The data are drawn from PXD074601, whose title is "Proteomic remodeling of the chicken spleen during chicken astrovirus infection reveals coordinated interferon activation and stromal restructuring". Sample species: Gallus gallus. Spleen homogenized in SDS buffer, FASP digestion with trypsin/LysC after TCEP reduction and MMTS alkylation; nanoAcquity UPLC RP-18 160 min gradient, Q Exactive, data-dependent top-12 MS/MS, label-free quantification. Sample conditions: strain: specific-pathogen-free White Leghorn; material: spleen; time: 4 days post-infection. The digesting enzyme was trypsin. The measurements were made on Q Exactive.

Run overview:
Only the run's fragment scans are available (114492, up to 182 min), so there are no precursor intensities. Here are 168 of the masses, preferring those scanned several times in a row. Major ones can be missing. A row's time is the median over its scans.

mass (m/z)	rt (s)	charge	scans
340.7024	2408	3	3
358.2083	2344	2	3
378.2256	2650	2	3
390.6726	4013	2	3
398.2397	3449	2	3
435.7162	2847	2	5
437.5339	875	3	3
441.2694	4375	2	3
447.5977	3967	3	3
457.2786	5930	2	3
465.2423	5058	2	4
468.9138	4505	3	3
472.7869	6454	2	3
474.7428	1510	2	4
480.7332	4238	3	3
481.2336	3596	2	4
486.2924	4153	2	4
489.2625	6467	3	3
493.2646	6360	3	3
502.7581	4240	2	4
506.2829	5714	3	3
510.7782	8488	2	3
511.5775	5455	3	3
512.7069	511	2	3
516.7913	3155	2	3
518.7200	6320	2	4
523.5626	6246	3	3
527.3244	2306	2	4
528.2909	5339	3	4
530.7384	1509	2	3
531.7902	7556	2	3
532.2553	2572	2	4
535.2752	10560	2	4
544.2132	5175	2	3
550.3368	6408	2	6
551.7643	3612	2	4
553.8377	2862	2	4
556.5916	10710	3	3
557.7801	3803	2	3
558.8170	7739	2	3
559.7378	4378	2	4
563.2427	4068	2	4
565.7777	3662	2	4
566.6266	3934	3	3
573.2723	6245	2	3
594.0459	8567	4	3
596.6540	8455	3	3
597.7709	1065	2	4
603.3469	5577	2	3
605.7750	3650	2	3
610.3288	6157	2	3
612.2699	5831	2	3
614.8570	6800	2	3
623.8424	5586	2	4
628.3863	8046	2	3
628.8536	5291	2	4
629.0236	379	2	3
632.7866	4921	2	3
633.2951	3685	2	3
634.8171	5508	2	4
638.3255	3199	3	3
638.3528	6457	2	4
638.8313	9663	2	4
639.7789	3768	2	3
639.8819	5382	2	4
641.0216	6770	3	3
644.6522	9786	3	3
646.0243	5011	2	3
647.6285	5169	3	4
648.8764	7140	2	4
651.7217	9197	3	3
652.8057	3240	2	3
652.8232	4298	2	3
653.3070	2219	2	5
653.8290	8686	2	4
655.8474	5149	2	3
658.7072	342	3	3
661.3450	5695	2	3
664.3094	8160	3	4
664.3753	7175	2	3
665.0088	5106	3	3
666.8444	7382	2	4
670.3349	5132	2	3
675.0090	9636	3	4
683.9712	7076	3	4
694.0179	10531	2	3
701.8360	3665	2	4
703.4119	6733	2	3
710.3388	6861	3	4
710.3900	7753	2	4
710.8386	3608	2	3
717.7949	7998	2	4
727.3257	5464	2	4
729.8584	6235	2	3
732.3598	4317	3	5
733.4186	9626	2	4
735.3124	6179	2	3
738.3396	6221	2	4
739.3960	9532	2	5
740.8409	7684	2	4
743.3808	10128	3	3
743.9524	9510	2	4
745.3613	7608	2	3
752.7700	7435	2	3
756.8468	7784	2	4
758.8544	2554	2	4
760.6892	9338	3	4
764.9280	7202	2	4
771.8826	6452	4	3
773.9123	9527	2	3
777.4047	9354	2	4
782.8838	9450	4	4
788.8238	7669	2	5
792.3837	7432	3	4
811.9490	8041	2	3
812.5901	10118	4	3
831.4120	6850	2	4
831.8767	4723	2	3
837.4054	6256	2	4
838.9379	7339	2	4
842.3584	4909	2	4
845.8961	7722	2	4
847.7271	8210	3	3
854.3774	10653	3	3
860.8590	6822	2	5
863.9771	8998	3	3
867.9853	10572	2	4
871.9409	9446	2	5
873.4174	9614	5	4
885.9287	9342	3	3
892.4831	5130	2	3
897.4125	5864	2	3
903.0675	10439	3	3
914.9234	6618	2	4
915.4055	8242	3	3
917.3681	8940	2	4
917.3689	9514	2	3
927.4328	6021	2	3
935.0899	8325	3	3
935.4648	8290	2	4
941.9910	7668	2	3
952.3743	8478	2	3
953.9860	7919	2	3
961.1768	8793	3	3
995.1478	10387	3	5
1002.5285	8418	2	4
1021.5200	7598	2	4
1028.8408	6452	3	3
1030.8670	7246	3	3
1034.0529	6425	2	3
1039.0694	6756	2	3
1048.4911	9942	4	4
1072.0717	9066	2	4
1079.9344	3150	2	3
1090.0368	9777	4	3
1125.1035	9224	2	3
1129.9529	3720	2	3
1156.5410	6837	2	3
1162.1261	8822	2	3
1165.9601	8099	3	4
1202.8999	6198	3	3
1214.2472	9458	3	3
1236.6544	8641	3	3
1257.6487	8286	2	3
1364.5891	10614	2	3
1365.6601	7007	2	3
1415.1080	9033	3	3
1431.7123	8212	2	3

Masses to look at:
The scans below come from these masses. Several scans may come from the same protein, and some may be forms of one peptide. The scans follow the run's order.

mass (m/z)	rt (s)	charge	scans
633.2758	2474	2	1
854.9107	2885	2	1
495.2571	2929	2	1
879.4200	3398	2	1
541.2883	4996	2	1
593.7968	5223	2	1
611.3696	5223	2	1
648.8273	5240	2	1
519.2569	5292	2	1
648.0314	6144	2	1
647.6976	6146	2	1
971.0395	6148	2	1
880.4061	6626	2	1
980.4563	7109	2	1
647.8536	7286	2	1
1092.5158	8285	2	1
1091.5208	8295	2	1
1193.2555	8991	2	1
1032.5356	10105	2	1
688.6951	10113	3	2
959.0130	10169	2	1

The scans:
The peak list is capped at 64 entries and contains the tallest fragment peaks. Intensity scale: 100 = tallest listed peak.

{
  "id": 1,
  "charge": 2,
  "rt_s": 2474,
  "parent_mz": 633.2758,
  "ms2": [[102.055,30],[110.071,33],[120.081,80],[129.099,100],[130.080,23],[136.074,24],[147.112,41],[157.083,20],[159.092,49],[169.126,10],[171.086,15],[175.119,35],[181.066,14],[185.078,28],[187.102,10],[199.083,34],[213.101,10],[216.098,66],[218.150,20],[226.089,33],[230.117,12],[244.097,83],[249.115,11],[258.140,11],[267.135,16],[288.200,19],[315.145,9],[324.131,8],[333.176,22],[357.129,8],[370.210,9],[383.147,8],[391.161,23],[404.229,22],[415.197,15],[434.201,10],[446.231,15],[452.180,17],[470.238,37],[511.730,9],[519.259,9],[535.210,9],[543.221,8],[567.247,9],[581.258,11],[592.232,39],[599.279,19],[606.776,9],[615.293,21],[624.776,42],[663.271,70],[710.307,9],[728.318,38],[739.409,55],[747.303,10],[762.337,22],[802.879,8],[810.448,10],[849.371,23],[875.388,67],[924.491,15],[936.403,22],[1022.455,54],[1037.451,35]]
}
Best match: NEFFEEHGEK
Probability correct: 0.99
Alternative assignments: -
Annotated peaks: {"imm. E": 102.055, "imm. H": 110.071, "imm. F": 120.081, "y1": 147.112, "a2": 216.098, "b2": 244.097, "y2-H2O": 258.140, "internal-EHG": 324.131, "y3": 333.176, "b3": 391.161, "y4": 470.238, "y8^2": 511.730, "internal-FEEH": 543.221, "y9-H2O^2": 567.247, "y5-H2O": 581.258, "y5": 599.279, "y6-H2O": 710.307, "y6": 728.318, "y7": 875.388, "y8": 1022.455}

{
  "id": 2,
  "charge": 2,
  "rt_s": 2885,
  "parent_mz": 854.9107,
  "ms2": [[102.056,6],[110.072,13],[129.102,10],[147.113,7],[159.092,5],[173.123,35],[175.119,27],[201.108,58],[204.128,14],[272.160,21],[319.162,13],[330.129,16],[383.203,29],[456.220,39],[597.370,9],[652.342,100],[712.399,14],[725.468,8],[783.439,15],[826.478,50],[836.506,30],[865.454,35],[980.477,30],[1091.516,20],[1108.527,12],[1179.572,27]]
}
Best match: SLAEEAQDGGVPVHDGK
Probability correct: 0.99
Alternative assignments: -
Annotated peaks: {"imm. E": 102.056, "imm. H": 110.072, "y1-H2O": 129.102, "y1": 147.113, "b3": 272.160, "y3": 319.162, "internal-AEE": 330.129, "y4": 456.220, "y6": 652.342, "y9": 865.454, "y10": 980.477, "y11-NH3": 1091.516, "y12": 1179.572}

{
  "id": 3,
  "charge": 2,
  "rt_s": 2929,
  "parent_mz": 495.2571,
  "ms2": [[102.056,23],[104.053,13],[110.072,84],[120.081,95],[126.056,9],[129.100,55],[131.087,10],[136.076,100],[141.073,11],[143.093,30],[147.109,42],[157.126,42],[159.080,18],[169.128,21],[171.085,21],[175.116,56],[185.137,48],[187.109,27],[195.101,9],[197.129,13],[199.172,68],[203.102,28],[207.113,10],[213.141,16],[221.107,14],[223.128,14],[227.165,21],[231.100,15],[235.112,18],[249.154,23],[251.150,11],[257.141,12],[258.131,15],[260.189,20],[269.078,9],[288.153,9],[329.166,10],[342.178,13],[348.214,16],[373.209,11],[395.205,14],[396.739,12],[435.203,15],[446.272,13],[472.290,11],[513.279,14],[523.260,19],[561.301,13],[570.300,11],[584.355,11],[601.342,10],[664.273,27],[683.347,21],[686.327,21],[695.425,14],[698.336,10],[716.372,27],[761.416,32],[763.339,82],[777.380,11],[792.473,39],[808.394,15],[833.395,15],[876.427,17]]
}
Best match: IIVNDMER
Probability correct: 0.85
Alternative assignments: -
Annotated peaks: {"imm. E": 102.056, "imm. M": 104.053, "y1": 175.116, "y3": 435.203, "y5": 664.273, "y6": 763.339, "y7": 876.427}

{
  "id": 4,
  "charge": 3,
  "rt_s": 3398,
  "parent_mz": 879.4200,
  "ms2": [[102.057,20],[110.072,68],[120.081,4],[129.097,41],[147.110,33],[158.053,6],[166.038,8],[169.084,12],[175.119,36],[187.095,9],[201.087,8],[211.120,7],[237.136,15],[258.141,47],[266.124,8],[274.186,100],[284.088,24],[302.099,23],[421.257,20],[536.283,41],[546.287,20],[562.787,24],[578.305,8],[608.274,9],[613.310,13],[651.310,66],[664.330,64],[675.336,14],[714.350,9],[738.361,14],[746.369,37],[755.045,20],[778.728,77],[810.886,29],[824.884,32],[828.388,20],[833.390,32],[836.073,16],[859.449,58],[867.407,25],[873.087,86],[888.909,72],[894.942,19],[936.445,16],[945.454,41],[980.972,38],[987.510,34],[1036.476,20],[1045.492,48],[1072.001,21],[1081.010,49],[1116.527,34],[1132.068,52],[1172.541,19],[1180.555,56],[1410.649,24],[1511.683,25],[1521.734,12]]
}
Best match: EGDAPEQRPTVTETHQLAEAAEQK isolated at M+1
Probability correct: 0.90
Alternative assignments: -
Annotated peaks: {"imm. H": 110.072, "internal-AE": 201.087, "y2-NH3": 258.141, "internal-HQ": 266.124, "b3-H2O": 284.088, "b3": 302.099, "y5": 546.287, "y10^2": 562.787, "y11^2": 613.310, "y6": 675.336, "y7": 746.369, "y21^3": 778.728, "b15^2": 824.884, "y23^3": 836.073, "y8": 859.449, "precursor-H2O^3": 873.087, "b16^2": 888.909, "b17-H2O^2": 936.445, "b17^2": 945.454, "b18^2": 980.972, "y9": 987.510, "b19-H2O^2": 1036.476, "b19^2": 1045.492, "b20-H2O^2": 1072.001, "b20^2": 1081.010, "b21^2": 1116.527, "y20^2": 1132.068, "b22-NH3^2": 1172.541, "b11": 1180.555, "b13": 1410.649, "b14": 1511.683}

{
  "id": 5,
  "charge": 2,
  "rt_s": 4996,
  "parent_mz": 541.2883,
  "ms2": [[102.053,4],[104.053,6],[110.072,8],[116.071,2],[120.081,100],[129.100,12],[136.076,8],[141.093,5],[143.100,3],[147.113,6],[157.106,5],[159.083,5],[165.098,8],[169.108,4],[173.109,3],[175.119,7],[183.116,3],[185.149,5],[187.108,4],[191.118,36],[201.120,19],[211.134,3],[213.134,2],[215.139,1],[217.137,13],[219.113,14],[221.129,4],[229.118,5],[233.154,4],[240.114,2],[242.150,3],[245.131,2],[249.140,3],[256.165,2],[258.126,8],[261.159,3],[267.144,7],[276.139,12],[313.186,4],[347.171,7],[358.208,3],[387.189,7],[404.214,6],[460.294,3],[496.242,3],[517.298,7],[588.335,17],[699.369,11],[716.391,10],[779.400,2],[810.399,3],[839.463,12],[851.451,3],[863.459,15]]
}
Best match: AFFQALQEK
Probability correct: 0.99
Alternative assignments: -
Annotated peaks: {"imm. F": 120.081, "y1": 147.113, "a2": 191.118, "b2": 219.113, "internal-LQ": 242.150, "internal-QAL": 313.186, "internal-FQA": 347.171, "y3-NH3": 387.189, "y3": 404.214, "y4": 517.298, "y5": 588.335, "y6-NH3": 699.369, "y6": 716.391, "y7": 863.459}

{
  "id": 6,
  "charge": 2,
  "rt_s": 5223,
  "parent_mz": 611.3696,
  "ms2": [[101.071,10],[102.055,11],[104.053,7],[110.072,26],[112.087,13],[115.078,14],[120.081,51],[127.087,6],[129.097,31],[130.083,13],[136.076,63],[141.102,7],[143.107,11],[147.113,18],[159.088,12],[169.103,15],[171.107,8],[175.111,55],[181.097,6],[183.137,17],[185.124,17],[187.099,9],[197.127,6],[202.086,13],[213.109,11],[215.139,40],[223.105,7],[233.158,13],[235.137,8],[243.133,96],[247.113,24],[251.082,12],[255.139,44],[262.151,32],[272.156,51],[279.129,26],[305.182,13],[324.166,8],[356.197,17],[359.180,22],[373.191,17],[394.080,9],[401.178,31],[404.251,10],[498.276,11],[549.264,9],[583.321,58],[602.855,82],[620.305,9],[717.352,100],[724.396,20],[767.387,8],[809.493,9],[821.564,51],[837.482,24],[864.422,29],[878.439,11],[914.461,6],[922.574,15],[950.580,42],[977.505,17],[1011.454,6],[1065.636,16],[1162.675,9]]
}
Best match: RDEPILLLPR
Probability correct: 0.98
Alternative assignments: -
Annotated peaks: {"imm. E": 102.055, "imm. R-NH3": 112.087, "b3": 401.178, "precursor-NH3^2": 602.855, "b6": 724.396, "a7": 809.493, "y7": 821.564, "b7": 837.482, "a8": 922.574, "b8": 950.580, "y9": 1065.636}
Probably mixed in: LEIFPAATDSR, 2+, precursor 610.32. Ions: b2 243.133, y2 262.151, y5 549.264, y6 620.305, y7 717.352, y8 864.422, y9 977.505

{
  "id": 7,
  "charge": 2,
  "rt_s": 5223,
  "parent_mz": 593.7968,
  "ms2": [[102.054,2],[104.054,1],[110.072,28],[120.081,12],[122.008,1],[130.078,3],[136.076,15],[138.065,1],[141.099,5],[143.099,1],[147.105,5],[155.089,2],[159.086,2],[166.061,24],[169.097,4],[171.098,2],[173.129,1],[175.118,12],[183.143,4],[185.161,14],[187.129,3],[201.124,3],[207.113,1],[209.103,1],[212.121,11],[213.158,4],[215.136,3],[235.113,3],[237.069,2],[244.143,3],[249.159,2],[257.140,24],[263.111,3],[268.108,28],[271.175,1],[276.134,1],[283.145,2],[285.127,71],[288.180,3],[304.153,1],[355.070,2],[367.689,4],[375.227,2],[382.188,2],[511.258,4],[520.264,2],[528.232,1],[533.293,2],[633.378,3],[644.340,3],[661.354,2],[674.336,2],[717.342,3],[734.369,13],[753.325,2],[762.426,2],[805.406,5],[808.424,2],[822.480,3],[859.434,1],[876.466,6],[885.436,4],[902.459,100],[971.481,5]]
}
Best match: FHPAPLC(+45.99)SLR
Probability correct: 0.99
Alternative assignments: -
Annotated peaks: {"imm. H": 110.072, "imm. F": 120.081, "internal-PA": 169.097, "internal-SL-CO": 173.129, "y1": 175.118, "internal-SL": 201.124, "a2": 257.140, "y2-NH3": 271.175, "y6^2": 367.689, "b3": 382.188, "y9-H2O^2": 511.258, "y9^2": 520.264, "internal-PAPLC(+45.99)": 528.232, "y6-NH3": 717.342, "y6": 734.369, "y7": 805.406, "y8-NH3": 885.436, "y8": 902.459}

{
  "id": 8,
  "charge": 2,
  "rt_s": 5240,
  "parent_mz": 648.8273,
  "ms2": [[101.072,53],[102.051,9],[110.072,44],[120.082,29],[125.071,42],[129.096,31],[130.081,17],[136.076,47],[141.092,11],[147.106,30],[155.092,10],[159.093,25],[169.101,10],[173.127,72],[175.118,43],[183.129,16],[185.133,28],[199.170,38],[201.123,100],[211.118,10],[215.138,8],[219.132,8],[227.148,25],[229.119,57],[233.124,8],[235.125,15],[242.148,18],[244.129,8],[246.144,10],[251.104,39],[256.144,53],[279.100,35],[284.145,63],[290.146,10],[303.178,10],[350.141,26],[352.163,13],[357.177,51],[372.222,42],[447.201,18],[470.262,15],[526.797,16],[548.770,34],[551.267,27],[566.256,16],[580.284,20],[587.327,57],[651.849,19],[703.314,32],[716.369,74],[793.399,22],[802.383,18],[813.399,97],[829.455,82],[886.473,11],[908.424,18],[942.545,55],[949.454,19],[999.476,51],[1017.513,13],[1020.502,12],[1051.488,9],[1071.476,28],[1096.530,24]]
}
Best match: SIPWYVSDTTK
Probability correct: 0.70
Alternative assignments: -
Annotated peaks: {"imm. Y": 136.076, "imm. W": 159.093, "a2": 173.127, "b2": 201.123, "internal-PWY": 447.201, "y9^2": 548.770, "y5": 551.267, "y7": 813.399, "y8": 999.476, "y9": 1096.530}
Probably mixed in: DYAFVHFEDR, 2+, precursor 649.79. Ions: y1 175.118, y2 290.146, y4 566.256, y5 703.314, y6 802.383, y7 949.454

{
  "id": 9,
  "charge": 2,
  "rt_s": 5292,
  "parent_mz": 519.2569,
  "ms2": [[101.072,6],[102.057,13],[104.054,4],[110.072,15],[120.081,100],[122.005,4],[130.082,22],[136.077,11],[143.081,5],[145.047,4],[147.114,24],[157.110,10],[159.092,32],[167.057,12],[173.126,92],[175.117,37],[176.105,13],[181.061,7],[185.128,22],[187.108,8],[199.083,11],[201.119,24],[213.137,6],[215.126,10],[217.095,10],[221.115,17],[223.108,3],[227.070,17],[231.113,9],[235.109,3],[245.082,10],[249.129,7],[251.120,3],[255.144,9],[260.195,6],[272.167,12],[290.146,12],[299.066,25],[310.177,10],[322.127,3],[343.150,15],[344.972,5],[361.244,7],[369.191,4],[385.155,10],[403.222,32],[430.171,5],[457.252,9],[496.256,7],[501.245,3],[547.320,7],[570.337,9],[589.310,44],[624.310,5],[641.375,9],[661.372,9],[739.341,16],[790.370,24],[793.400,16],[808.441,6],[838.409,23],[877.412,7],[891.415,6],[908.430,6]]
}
Best match: NDFNWTIK
Probability correct: 0.99
Alternative assignments: -
Annotated peaks: {"imm. F": 120.081, "y1": 147.114, "imm. W": 159.092, "y2": 260.195, "y3": 361.244, "y4": 547.320, "y5": 661.372, "y6": 808.441, "b7": 891.415}

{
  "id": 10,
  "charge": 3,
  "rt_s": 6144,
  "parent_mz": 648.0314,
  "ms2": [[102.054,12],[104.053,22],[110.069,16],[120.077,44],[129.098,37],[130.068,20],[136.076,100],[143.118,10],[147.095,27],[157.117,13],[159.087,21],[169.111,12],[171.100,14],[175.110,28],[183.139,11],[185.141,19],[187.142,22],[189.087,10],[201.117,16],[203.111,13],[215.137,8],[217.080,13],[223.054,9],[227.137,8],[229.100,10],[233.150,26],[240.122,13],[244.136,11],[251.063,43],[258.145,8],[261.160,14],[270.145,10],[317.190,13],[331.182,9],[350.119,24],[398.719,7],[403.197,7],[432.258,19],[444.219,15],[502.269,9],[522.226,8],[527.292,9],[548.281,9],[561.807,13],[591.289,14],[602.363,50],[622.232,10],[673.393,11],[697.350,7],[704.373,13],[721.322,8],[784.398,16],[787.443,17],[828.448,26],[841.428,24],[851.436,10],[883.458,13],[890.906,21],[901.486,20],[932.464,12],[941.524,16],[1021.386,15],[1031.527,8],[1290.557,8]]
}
Best match: KEVGDVSILVNNAGIVTGR isolated at M+1
Probability correct: 0.90
Alternative assignments: -
Annotated peaks: {"imm. E": 102.054, "b2": 258.145, "y4": 432.258, "y6": 602.363, "b7-H2O": 697.350, "y8": 787.443, "b8": 828.448, "y9": 901.486, "b9": 941.524}

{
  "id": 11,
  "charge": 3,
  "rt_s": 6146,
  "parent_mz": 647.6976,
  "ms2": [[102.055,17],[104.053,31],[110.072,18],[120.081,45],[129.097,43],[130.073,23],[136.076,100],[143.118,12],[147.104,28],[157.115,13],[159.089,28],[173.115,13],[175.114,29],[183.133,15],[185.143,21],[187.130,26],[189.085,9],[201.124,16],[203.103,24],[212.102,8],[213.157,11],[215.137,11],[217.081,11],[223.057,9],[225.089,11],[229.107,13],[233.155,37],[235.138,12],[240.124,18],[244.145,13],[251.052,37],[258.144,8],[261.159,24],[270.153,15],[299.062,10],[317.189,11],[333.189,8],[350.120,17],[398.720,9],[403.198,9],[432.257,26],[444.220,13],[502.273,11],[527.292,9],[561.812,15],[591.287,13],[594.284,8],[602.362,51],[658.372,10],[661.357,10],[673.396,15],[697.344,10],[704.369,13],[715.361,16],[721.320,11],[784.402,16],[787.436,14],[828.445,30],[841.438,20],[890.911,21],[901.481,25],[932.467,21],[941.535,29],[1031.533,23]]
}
Best match: KEVGDVSILVNNAGIVTGR
Probability correct: 0.99
Alternative assignments: -
Annotated peaks: {"imm. E": 102.055, "b2": 258.144, "y3": 333.189, "y4": 432.257, "y6": 602.362, "b13-H2O^2": 661.357, "y7": 673.396, "b7-H2O": 697.344, "b7": 715.361, "y8": 787.436, "b8": 828.445, "y9": 901.481, "b9": 941.535}

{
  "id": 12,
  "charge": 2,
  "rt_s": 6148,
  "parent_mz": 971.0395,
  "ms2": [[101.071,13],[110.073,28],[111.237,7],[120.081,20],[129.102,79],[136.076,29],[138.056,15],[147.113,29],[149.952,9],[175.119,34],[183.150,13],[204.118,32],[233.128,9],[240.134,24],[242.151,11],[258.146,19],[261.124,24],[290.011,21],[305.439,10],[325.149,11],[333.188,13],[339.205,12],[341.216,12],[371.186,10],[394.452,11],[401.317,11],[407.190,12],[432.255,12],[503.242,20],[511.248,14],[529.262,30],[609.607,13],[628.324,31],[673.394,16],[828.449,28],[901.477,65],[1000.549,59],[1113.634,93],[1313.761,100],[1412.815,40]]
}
The same neutral mass as scan 11, at another charge and at about the same time. Shared peaks include scan 11's b2, b8, y3, y4, y7 and y9.
Best match: KEVGDVSILVNNAGIVTGR
Probability correct: 0.99
Alternative assignments: -
Annotated peaks: {"y1": 175.119, "b2-H2O": 240.134, "internal-AGI": 242.151, "b2": 258.146, "y3": 333.188, "b3-H2O": 339.205, "internal-AGIV": 341.216, "y4": 432.255, "b5-H2O": 511.248, "b5": 529.262, "b6": 628.324, "y7": 673.394, "b8": 828.449, "y9": 901.477, "y10": 1000.549, "y11": 1113.634, "y13": 1313.761, "y14": 1412.815}

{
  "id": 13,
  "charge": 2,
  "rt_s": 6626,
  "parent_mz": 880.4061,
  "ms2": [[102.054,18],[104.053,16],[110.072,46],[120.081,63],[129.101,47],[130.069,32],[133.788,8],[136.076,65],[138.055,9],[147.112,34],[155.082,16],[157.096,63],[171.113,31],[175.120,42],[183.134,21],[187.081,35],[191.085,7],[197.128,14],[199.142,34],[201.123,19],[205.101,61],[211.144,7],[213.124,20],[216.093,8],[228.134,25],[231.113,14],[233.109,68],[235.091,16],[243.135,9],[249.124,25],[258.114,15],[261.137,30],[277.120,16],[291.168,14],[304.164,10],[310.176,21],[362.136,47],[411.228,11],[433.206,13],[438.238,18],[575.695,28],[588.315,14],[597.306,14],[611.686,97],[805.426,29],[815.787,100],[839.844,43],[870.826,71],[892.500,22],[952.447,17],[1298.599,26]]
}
Best match: TMEVNTMAHFWTYK isolated at M+1
Probability correct: 0.75
Alternative assignments: -
Annotated peaks: {"imm. E": 102.054, "imm. M": 104.053, "imm. H": 110.072, "imm. F": 120.081, "y1-H2O": 129.101, "imm. Y": 136.076, "y1": 147.112, "a2": 205.101, "y2": 310.176, "b3": 362.136, "y3": 411.228, "y4": 597.306, "y10": 1298.599}

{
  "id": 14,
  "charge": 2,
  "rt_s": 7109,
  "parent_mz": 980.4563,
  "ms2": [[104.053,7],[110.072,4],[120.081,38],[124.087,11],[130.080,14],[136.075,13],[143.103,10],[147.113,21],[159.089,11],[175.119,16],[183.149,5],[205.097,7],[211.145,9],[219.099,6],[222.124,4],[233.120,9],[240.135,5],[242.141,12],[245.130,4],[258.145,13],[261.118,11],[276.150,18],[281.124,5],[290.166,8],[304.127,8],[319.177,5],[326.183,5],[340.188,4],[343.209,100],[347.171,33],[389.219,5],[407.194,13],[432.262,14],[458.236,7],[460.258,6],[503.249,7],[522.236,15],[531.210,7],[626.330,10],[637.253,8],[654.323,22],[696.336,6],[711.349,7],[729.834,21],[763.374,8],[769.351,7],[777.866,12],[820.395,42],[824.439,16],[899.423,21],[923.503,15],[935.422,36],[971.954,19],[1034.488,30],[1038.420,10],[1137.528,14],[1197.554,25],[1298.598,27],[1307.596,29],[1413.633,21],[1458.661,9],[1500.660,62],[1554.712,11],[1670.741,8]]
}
Best match: AAFGISDTYVDGSAFDPAR
Probability correct: 0.99
Alternative assignments: -
Annotated peaks: {"imm. F": 120.081, "imm. Y": 136.075, "y1": 175.119, "internal-FG": 205.097, "internal-GIS-H2O": 240.135, "internal-GIS": 258.145, "a4": 319.177, "y3-NH3": 326.183, "y3": 343.209, "b4": 347.171, "internal-AFGI": 389.219, "a5": 432.262, "y4": 458.236, "b5": 460.258, "y8": 820.395, "y9": 935.422, "precursor-NH3^2": 971.954, "y10": 1034.488, "b12": 1197.554, "y12": 1298.598, "y13": 1413.633, "y14": 1500.660}

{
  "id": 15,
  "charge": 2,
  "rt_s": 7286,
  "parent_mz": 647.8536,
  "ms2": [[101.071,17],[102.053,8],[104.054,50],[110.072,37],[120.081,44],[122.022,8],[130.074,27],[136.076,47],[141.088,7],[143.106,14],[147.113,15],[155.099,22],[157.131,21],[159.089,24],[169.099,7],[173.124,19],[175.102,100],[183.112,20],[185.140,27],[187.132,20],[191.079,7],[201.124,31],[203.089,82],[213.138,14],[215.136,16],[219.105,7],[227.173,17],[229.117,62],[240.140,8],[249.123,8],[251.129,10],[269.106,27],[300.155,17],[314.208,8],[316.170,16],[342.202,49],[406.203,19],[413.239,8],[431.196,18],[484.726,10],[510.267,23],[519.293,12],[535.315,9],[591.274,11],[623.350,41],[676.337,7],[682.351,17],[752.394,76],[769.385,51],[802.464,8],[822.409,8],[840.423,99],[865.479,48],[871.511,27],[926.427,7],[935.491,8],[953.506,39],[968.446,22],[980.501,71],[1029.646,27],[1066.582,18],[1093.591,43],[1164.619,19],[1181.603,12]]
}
Best match: IDLLASYLGSSR
Probability correct: 0.99
Alternative assignments: -
Annotated peaks: {"imm. Y": 136.076, "a2": 201.124, "b2": 229.117, "a3": 314.208, "b3": 342.202, "y4": 406.203, "internal-DLLA": 413.239, "y5": 519.293, "y6": 682.351, "y7": 769.385, "y8-H2O": 822.409, "y8": 840.423, "y9-H2O": 935.491, "y9": 953.506, "y10": 1066.582, "y11": 1181.603}
Probably mixed in: MALDIEIATYR, 2+, precursor 648.34. Ions: b3 316.170, b4 431.196, y4 510.267, y5 623.350, y6 752.394, y7 865.479, y8 980.501, y9 1093.591, y10 1164.619

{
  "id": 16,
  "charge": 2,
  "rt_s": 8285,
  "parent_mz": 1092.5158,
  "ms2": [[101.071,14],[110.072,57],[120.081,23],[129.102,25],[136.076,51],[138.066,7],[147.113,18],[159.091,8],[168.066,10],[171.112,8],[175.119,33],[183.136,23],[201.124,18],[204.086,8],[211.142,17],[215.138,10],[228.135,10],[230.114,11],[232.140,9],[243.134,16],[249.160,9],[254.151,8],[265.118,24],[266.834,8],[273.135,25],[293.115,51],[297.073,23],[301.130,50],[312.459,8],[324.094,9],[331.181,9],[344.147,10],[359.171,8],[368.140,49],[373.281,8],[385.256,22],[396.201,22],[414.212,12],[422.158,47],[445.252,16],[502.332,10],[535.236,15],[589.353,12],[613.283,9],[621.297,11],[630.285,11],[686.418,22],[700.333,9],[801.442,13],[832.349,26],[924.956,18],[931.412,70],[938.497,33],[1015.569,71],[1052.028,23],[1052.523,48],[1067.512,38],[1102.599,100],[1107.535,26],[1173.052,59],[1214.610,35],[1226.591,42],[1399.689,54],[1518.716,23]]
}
Best match: YEELEDDSVSPTDLSELLK isolated at M+2
Probability correct: 0.99
Alternative assignments: -
Annotated peaks: {"y1-H2O": 129.102, "imm. Y": 136.076, "y1": 147.113, "a2": 265.118, "b2": 293.115, "y3": 373.281, "b3": 422.158, "y4": 502.332, "b4": 535.236, "y5": 589.353, "y9": 1015.569, "y10": 1102.599}

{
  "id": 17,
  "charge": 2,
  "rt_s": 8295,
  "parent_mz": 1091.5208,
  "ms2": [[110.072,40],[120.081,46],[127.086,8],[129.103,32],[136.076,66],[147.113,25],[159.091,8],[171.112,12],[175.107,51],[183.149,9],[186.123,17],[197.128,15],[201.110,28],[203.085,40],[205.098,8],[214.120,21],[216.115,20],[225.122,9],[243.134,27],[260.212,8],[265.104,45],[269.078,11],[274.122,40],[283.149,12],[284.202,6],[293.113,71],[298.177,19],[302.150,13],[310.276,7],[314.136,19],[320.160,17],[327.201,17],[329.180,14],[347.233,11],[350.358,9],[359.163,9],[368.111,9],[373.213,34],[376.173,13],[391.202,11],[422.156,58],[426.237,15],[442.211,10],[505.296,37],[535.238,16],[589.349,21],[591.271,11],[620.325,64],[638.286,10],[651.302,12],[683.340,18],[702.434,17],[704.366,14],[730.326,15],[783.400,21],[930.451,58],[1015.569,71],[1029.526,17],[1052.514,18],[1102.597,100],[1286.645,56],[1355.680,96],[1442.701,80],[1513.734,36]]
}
Best match: YEELEDDSVSPTDLSELLK
Probability correct: 0.90
Alternative assignments: -
Annotated peaks: {"y1-H2O": 129.103, "imm. Y": 136.076, "y1": 147.113, "b2": 293.113, "internal-PTD": 314.136, "b3": 422.156, "b4": 535.238, "y5": 589.349, "y6": 702.434, "y9": 1015.569, "y10": 1102.597}

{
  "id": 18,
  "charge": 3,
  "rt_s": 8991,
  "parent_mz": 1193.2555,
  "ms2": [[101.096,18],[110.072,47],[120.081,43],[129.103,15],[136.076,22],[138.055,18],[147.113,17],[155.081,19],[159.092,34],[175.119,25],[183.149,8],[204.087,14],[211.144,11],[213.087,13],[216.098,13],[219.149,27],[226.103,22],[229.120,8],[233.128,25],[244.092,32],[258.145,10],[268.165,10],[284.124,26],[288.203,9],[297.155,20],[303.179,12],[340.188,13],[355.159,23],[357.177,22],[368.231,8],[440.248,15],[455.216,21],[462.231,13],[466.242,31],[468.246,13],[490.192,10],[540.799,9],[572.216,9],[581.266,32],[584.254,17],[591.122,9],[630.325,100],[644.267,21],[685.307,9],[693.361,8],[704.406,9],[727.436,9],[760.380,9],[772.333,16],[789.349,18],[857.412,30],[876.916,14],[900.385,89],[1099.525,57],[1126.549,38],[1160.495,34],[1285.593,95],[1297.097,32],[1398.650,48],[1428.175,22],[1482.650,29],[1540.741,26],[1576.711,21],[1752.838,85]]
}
Best match: NELQTDKPVTPLEDELPDAALWNQYLDYQR isolated at M+3
Probability correct: 0.90
Alternative assignments: -
Annotated peaks: {"imm. Y": 136.076, "imm. W": 159.092, "y1": 175.119, "a2": 216.098, "b2": 244.092, "internal-PDA": 284.124, "y2": 303.179, "internal-PLE": 340.188, "internal-PDAA": 355.159, "b3": 357.177, "internal-DKPV": 440.248, "b8-NH3^2": 455.216, "y3": 466.242, "internal-PDAAL": 468.246, "y4": 581.266, "internal-PLEDE": 584.254, "y6": 857.412, "y14^2": 876.916, "y8": 1099.525, "y9": 1285.593, "y12": 1540.741, "y14": 1752.838}

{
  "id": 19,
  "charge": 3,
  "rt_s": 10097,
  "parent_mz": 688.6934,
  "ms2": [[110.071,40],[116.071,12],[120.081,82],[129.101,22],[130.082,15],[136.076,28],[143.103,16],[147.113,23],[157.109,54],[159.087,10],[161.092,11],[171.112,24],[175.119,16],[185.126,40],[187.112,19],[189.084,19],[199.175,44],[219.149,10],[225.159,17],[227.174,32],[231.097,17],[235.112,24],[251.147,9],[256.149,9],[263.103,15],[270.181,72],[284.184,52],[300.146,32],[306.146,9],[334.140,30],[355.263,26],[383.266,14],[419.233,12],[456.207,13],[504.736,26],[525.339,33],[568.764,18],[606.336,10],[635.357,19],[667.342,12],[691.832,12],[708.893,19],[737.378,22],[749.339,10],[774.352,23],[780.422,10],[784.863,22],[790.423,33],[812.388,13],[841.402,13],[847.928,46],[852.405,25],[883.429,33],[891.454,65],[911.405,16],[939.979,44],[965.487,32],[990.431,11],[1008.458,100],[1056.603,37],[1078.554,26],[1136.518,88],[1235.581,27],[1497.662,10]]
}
Best match: VGLLLADFVGAPHFMDSFK
Probability correct: 0.99
Alternative assignments: -
Annotated peaks: {"imm. H": 110.071, "imm. F": 120.081, "a2": 129.101, "y1": 147.113, "b3": 270.181, "internal-ADF": 334.140, "b4": 383.266, "y7^2": 456.207, "y8^2": 504.736, "y10^2": 568.764, "y12^2": 691.832, "y13^2": 749.339, "y6": 774.352, "y14^2": 784.863, "y15^2": 841.402, "y7": 911.405, "y8": 1008.458, "b11": 1056.603, "y10": 1136.518, "y11": 1235.581, "y13": 1497.662}
Probably mixed in: STIAAYMNHLIDMGVAGFR, 3+, precursor 689.68. Ions: y1 175.119, y6 606.336, y7 737.378, y8 852.405, y9 965.487

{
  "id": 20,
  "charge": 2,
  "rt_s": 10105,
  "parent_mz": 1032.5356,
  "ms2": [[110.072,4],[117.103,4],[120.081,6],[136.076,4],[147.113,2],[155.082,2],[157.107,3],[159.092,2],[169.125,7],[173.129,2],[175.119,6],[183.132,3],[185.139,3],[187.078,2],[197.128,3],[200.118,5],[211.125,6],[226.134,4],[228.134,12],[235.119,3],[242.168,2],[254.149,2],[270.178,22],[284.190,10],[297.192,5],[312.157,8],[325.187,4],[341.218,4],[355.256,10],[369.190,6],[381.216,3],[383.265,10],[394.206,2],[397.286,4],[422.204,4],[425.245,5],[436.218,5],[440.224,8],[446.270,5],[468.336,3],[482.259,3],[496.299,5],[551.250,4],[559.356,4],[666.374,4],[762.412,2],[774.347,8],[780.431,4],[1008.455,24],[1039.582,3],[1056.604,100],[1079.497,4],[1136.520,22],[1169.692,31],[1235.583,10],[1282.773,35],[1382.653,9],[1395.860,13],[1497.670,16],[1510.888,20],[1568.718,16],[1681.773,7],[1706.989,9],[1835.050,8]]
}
The same neutral mass as scan 19, at another charge and at about the same time. Recurring here: scan 19's b4, b11, y1, y6, y8, y10, y11 and y13.
Best match: VGLLLADFVGAPHFMDSFK
Probability correct: 0.99
Alternative assignments: -
Annotated peaks: {"imm. H": 110.072, "imm. F": 120.081, "y1": 147.113, "internal-PH": 235.119, "b3": 270.178, "internal-VGAP": 325.187, "y3": 381.216, "b4": 383.265, "y6": 774.347, "y8": 1008.455, "b11": 1056.604, "y9": 1079.497, "y10": 1136.520, "y11": 1235.583, "y12": 1382.653, "y13": 1497.670, "y14": 1568.718}
Probably mixed in: VQAGPVDILLPSALEIGLTR, 2+, precursor 1031.60. Ions: y1 175.119, b2 228.134, y4 446.270, y5 559.356, y11 1169.692, y12 1282.773, y13 1395.860, y14 1510.888, y18 1835.050

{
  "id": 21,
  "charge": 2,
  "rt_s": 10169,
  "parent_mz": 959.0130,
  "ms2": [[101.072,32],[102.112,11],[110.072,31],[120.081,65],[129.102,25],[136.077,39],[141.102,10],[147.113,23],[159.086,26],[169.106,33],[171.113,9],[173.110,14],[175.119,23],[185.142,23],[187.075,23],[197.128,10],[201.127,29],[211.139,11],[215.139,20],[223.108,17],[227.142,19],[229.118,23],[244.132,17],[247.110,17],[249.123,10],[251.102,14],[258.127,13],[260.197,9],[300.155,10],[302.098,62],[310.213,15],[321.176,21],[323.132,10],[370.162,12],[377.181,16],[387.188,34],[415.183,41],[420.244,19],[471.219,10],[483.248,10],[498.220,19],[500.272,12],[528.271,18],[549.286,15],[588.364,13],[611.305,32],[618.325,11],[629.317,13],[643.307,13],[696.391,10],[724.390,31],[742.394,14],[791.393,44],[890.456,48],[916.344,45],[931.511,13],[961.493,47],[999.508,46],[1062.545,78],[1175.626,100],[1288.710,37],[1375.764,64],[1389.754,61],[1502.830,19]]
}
Best match: GEDILTILTAVNQEVSSK
Probability correct: 0.99
Alternative assignments: -
Annotated peaks: {"imm. Q": 101.072, "y1-H2O": 129.102, "y1": 147.113, "internal-AV": 171.113, "b2": 187.075, "internal-LT-H2O": 197.128, "internal-LT": 215.139, "internal-DI": 229.118, "b3": 302.098, "y3": 321.176, "a4": 387.188, "b4": 415.183, "y4": 420.244, "internal-VNQE": 471.219, "a5": 500.272, "b5": 528.271, "y5": 549.286, "b6-H2O": 611.305, "b6": 629.317, "b7-H2O": 724.390, "b7": 742.394, "y7": 791.393, "y8": 890.456, "y9": 961.493, "y10": 1062.545, "y11": 1175.626, "y12": 1288.710, "y13": 1389.754, "y14": 1502.830}

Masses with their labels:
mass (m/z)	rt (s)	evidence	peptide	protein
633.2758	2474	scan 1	NEFFEEHGEK	CCDC170
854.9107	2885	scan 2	SLAEEAQDGGVPVHDGK	HMOX2
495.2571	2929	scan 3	IIVNDMER	CCDC170
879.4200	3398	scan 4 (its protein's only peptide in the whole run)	EGDAPEQRPTVTETHQLAEAAEQK isolated at M+1	CWF21 domain-containing protein (A0A8V0X3G7) (rests on one peptide)
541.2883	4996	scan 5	AFFQALQEK	CASP8
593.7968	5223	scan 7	FHPAPLC(+45.99)SLR	CCDC170
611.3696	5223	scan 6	RDEPILLLPR	SDR16C5
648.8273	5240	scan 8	SIPWYVSDTTK (uncertain)	CCDC170, if the peptide is right
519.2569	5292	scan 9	NDFNWTIK	CCDC170
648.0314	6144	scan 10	KEVGDVSILVNNAGIVTGR isolated at M+1	SDR16C5
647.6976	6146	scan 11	KEVGDVSILVNNAGIVTGR	SDR16C5
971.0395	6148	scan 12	KEVGDVSILVNNAGIVTGR	SDR16C5
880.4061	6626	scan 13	TMEVNTMAHFWTYK isolated at M+1 (uncertain)	SDR16C5, if the peptide is right
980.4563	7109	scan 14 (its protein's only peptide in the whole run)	AAFGISDTYVDGSAFDPAR	CWF21 domain-containing protein (A0A8V0X3G7) (rests on one peptide)
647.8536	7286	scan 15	IDLLASYLGSSR	CASP8
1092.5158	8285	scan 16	YEELEDDSVSPTDLSELLK isolated at M+2	HMOX2
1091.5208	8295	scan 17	YEELEDDSVSPTDLSELLK	HMOX2
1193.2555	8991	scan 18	NELQTDKPVTPLEDELPDAALWNQYLDYQR isolated at M+3	CCDC170
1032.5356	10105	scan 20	VGLLLADFVGAPHFMDSFK	SDR16C5
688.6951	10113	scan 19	VGLLLADFVGAPHFMDSFK	SDR16C5
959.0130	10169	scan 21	GEDILTILTAVNQEVSSK	CASP8

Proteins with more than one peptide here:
- Scans 1, 3, 7, 9 and 18: 5 peptides of Sugar phosphate phosphatase (CCDC170, A0A8V0XT60). These scans cover residues 41-50, 67-96, 220-227, 294-301 and 391-400 of its 440 residues. Scan 8 may belong here too.
- Scans 2, 16 and 17: 2 peptides of heme oxygenase (biliverdin-producing) (HMOX2, A0A8V0YZF8). These scans cover residues 19-37 and 242-258 of its 339 residues.
- Scans 4 and 14: 2 peptides of CWF21 domain-containing protein (A0A8V0X3G7). These scans cover residues 194-217 and 223-241 of its 486 residues.
- Scans 5, 15 and 21: 3 peptides of Caspase-8 (CASP8, A0A8V0ZVJ3). These scans cover residues 43-51, 72-83 and 469-486 of its 512 residues.
- Scans 6, 10, 11, 12, 19 and 20: 3 peptides of Short chain dehydrogenase/reductase family 16C, member 5 (SDR16C5, A0A8V0XIB1). These scans cover residues 281-299, 427-436 and 452-470 of its 476 residues. Scan 13 may belong here too.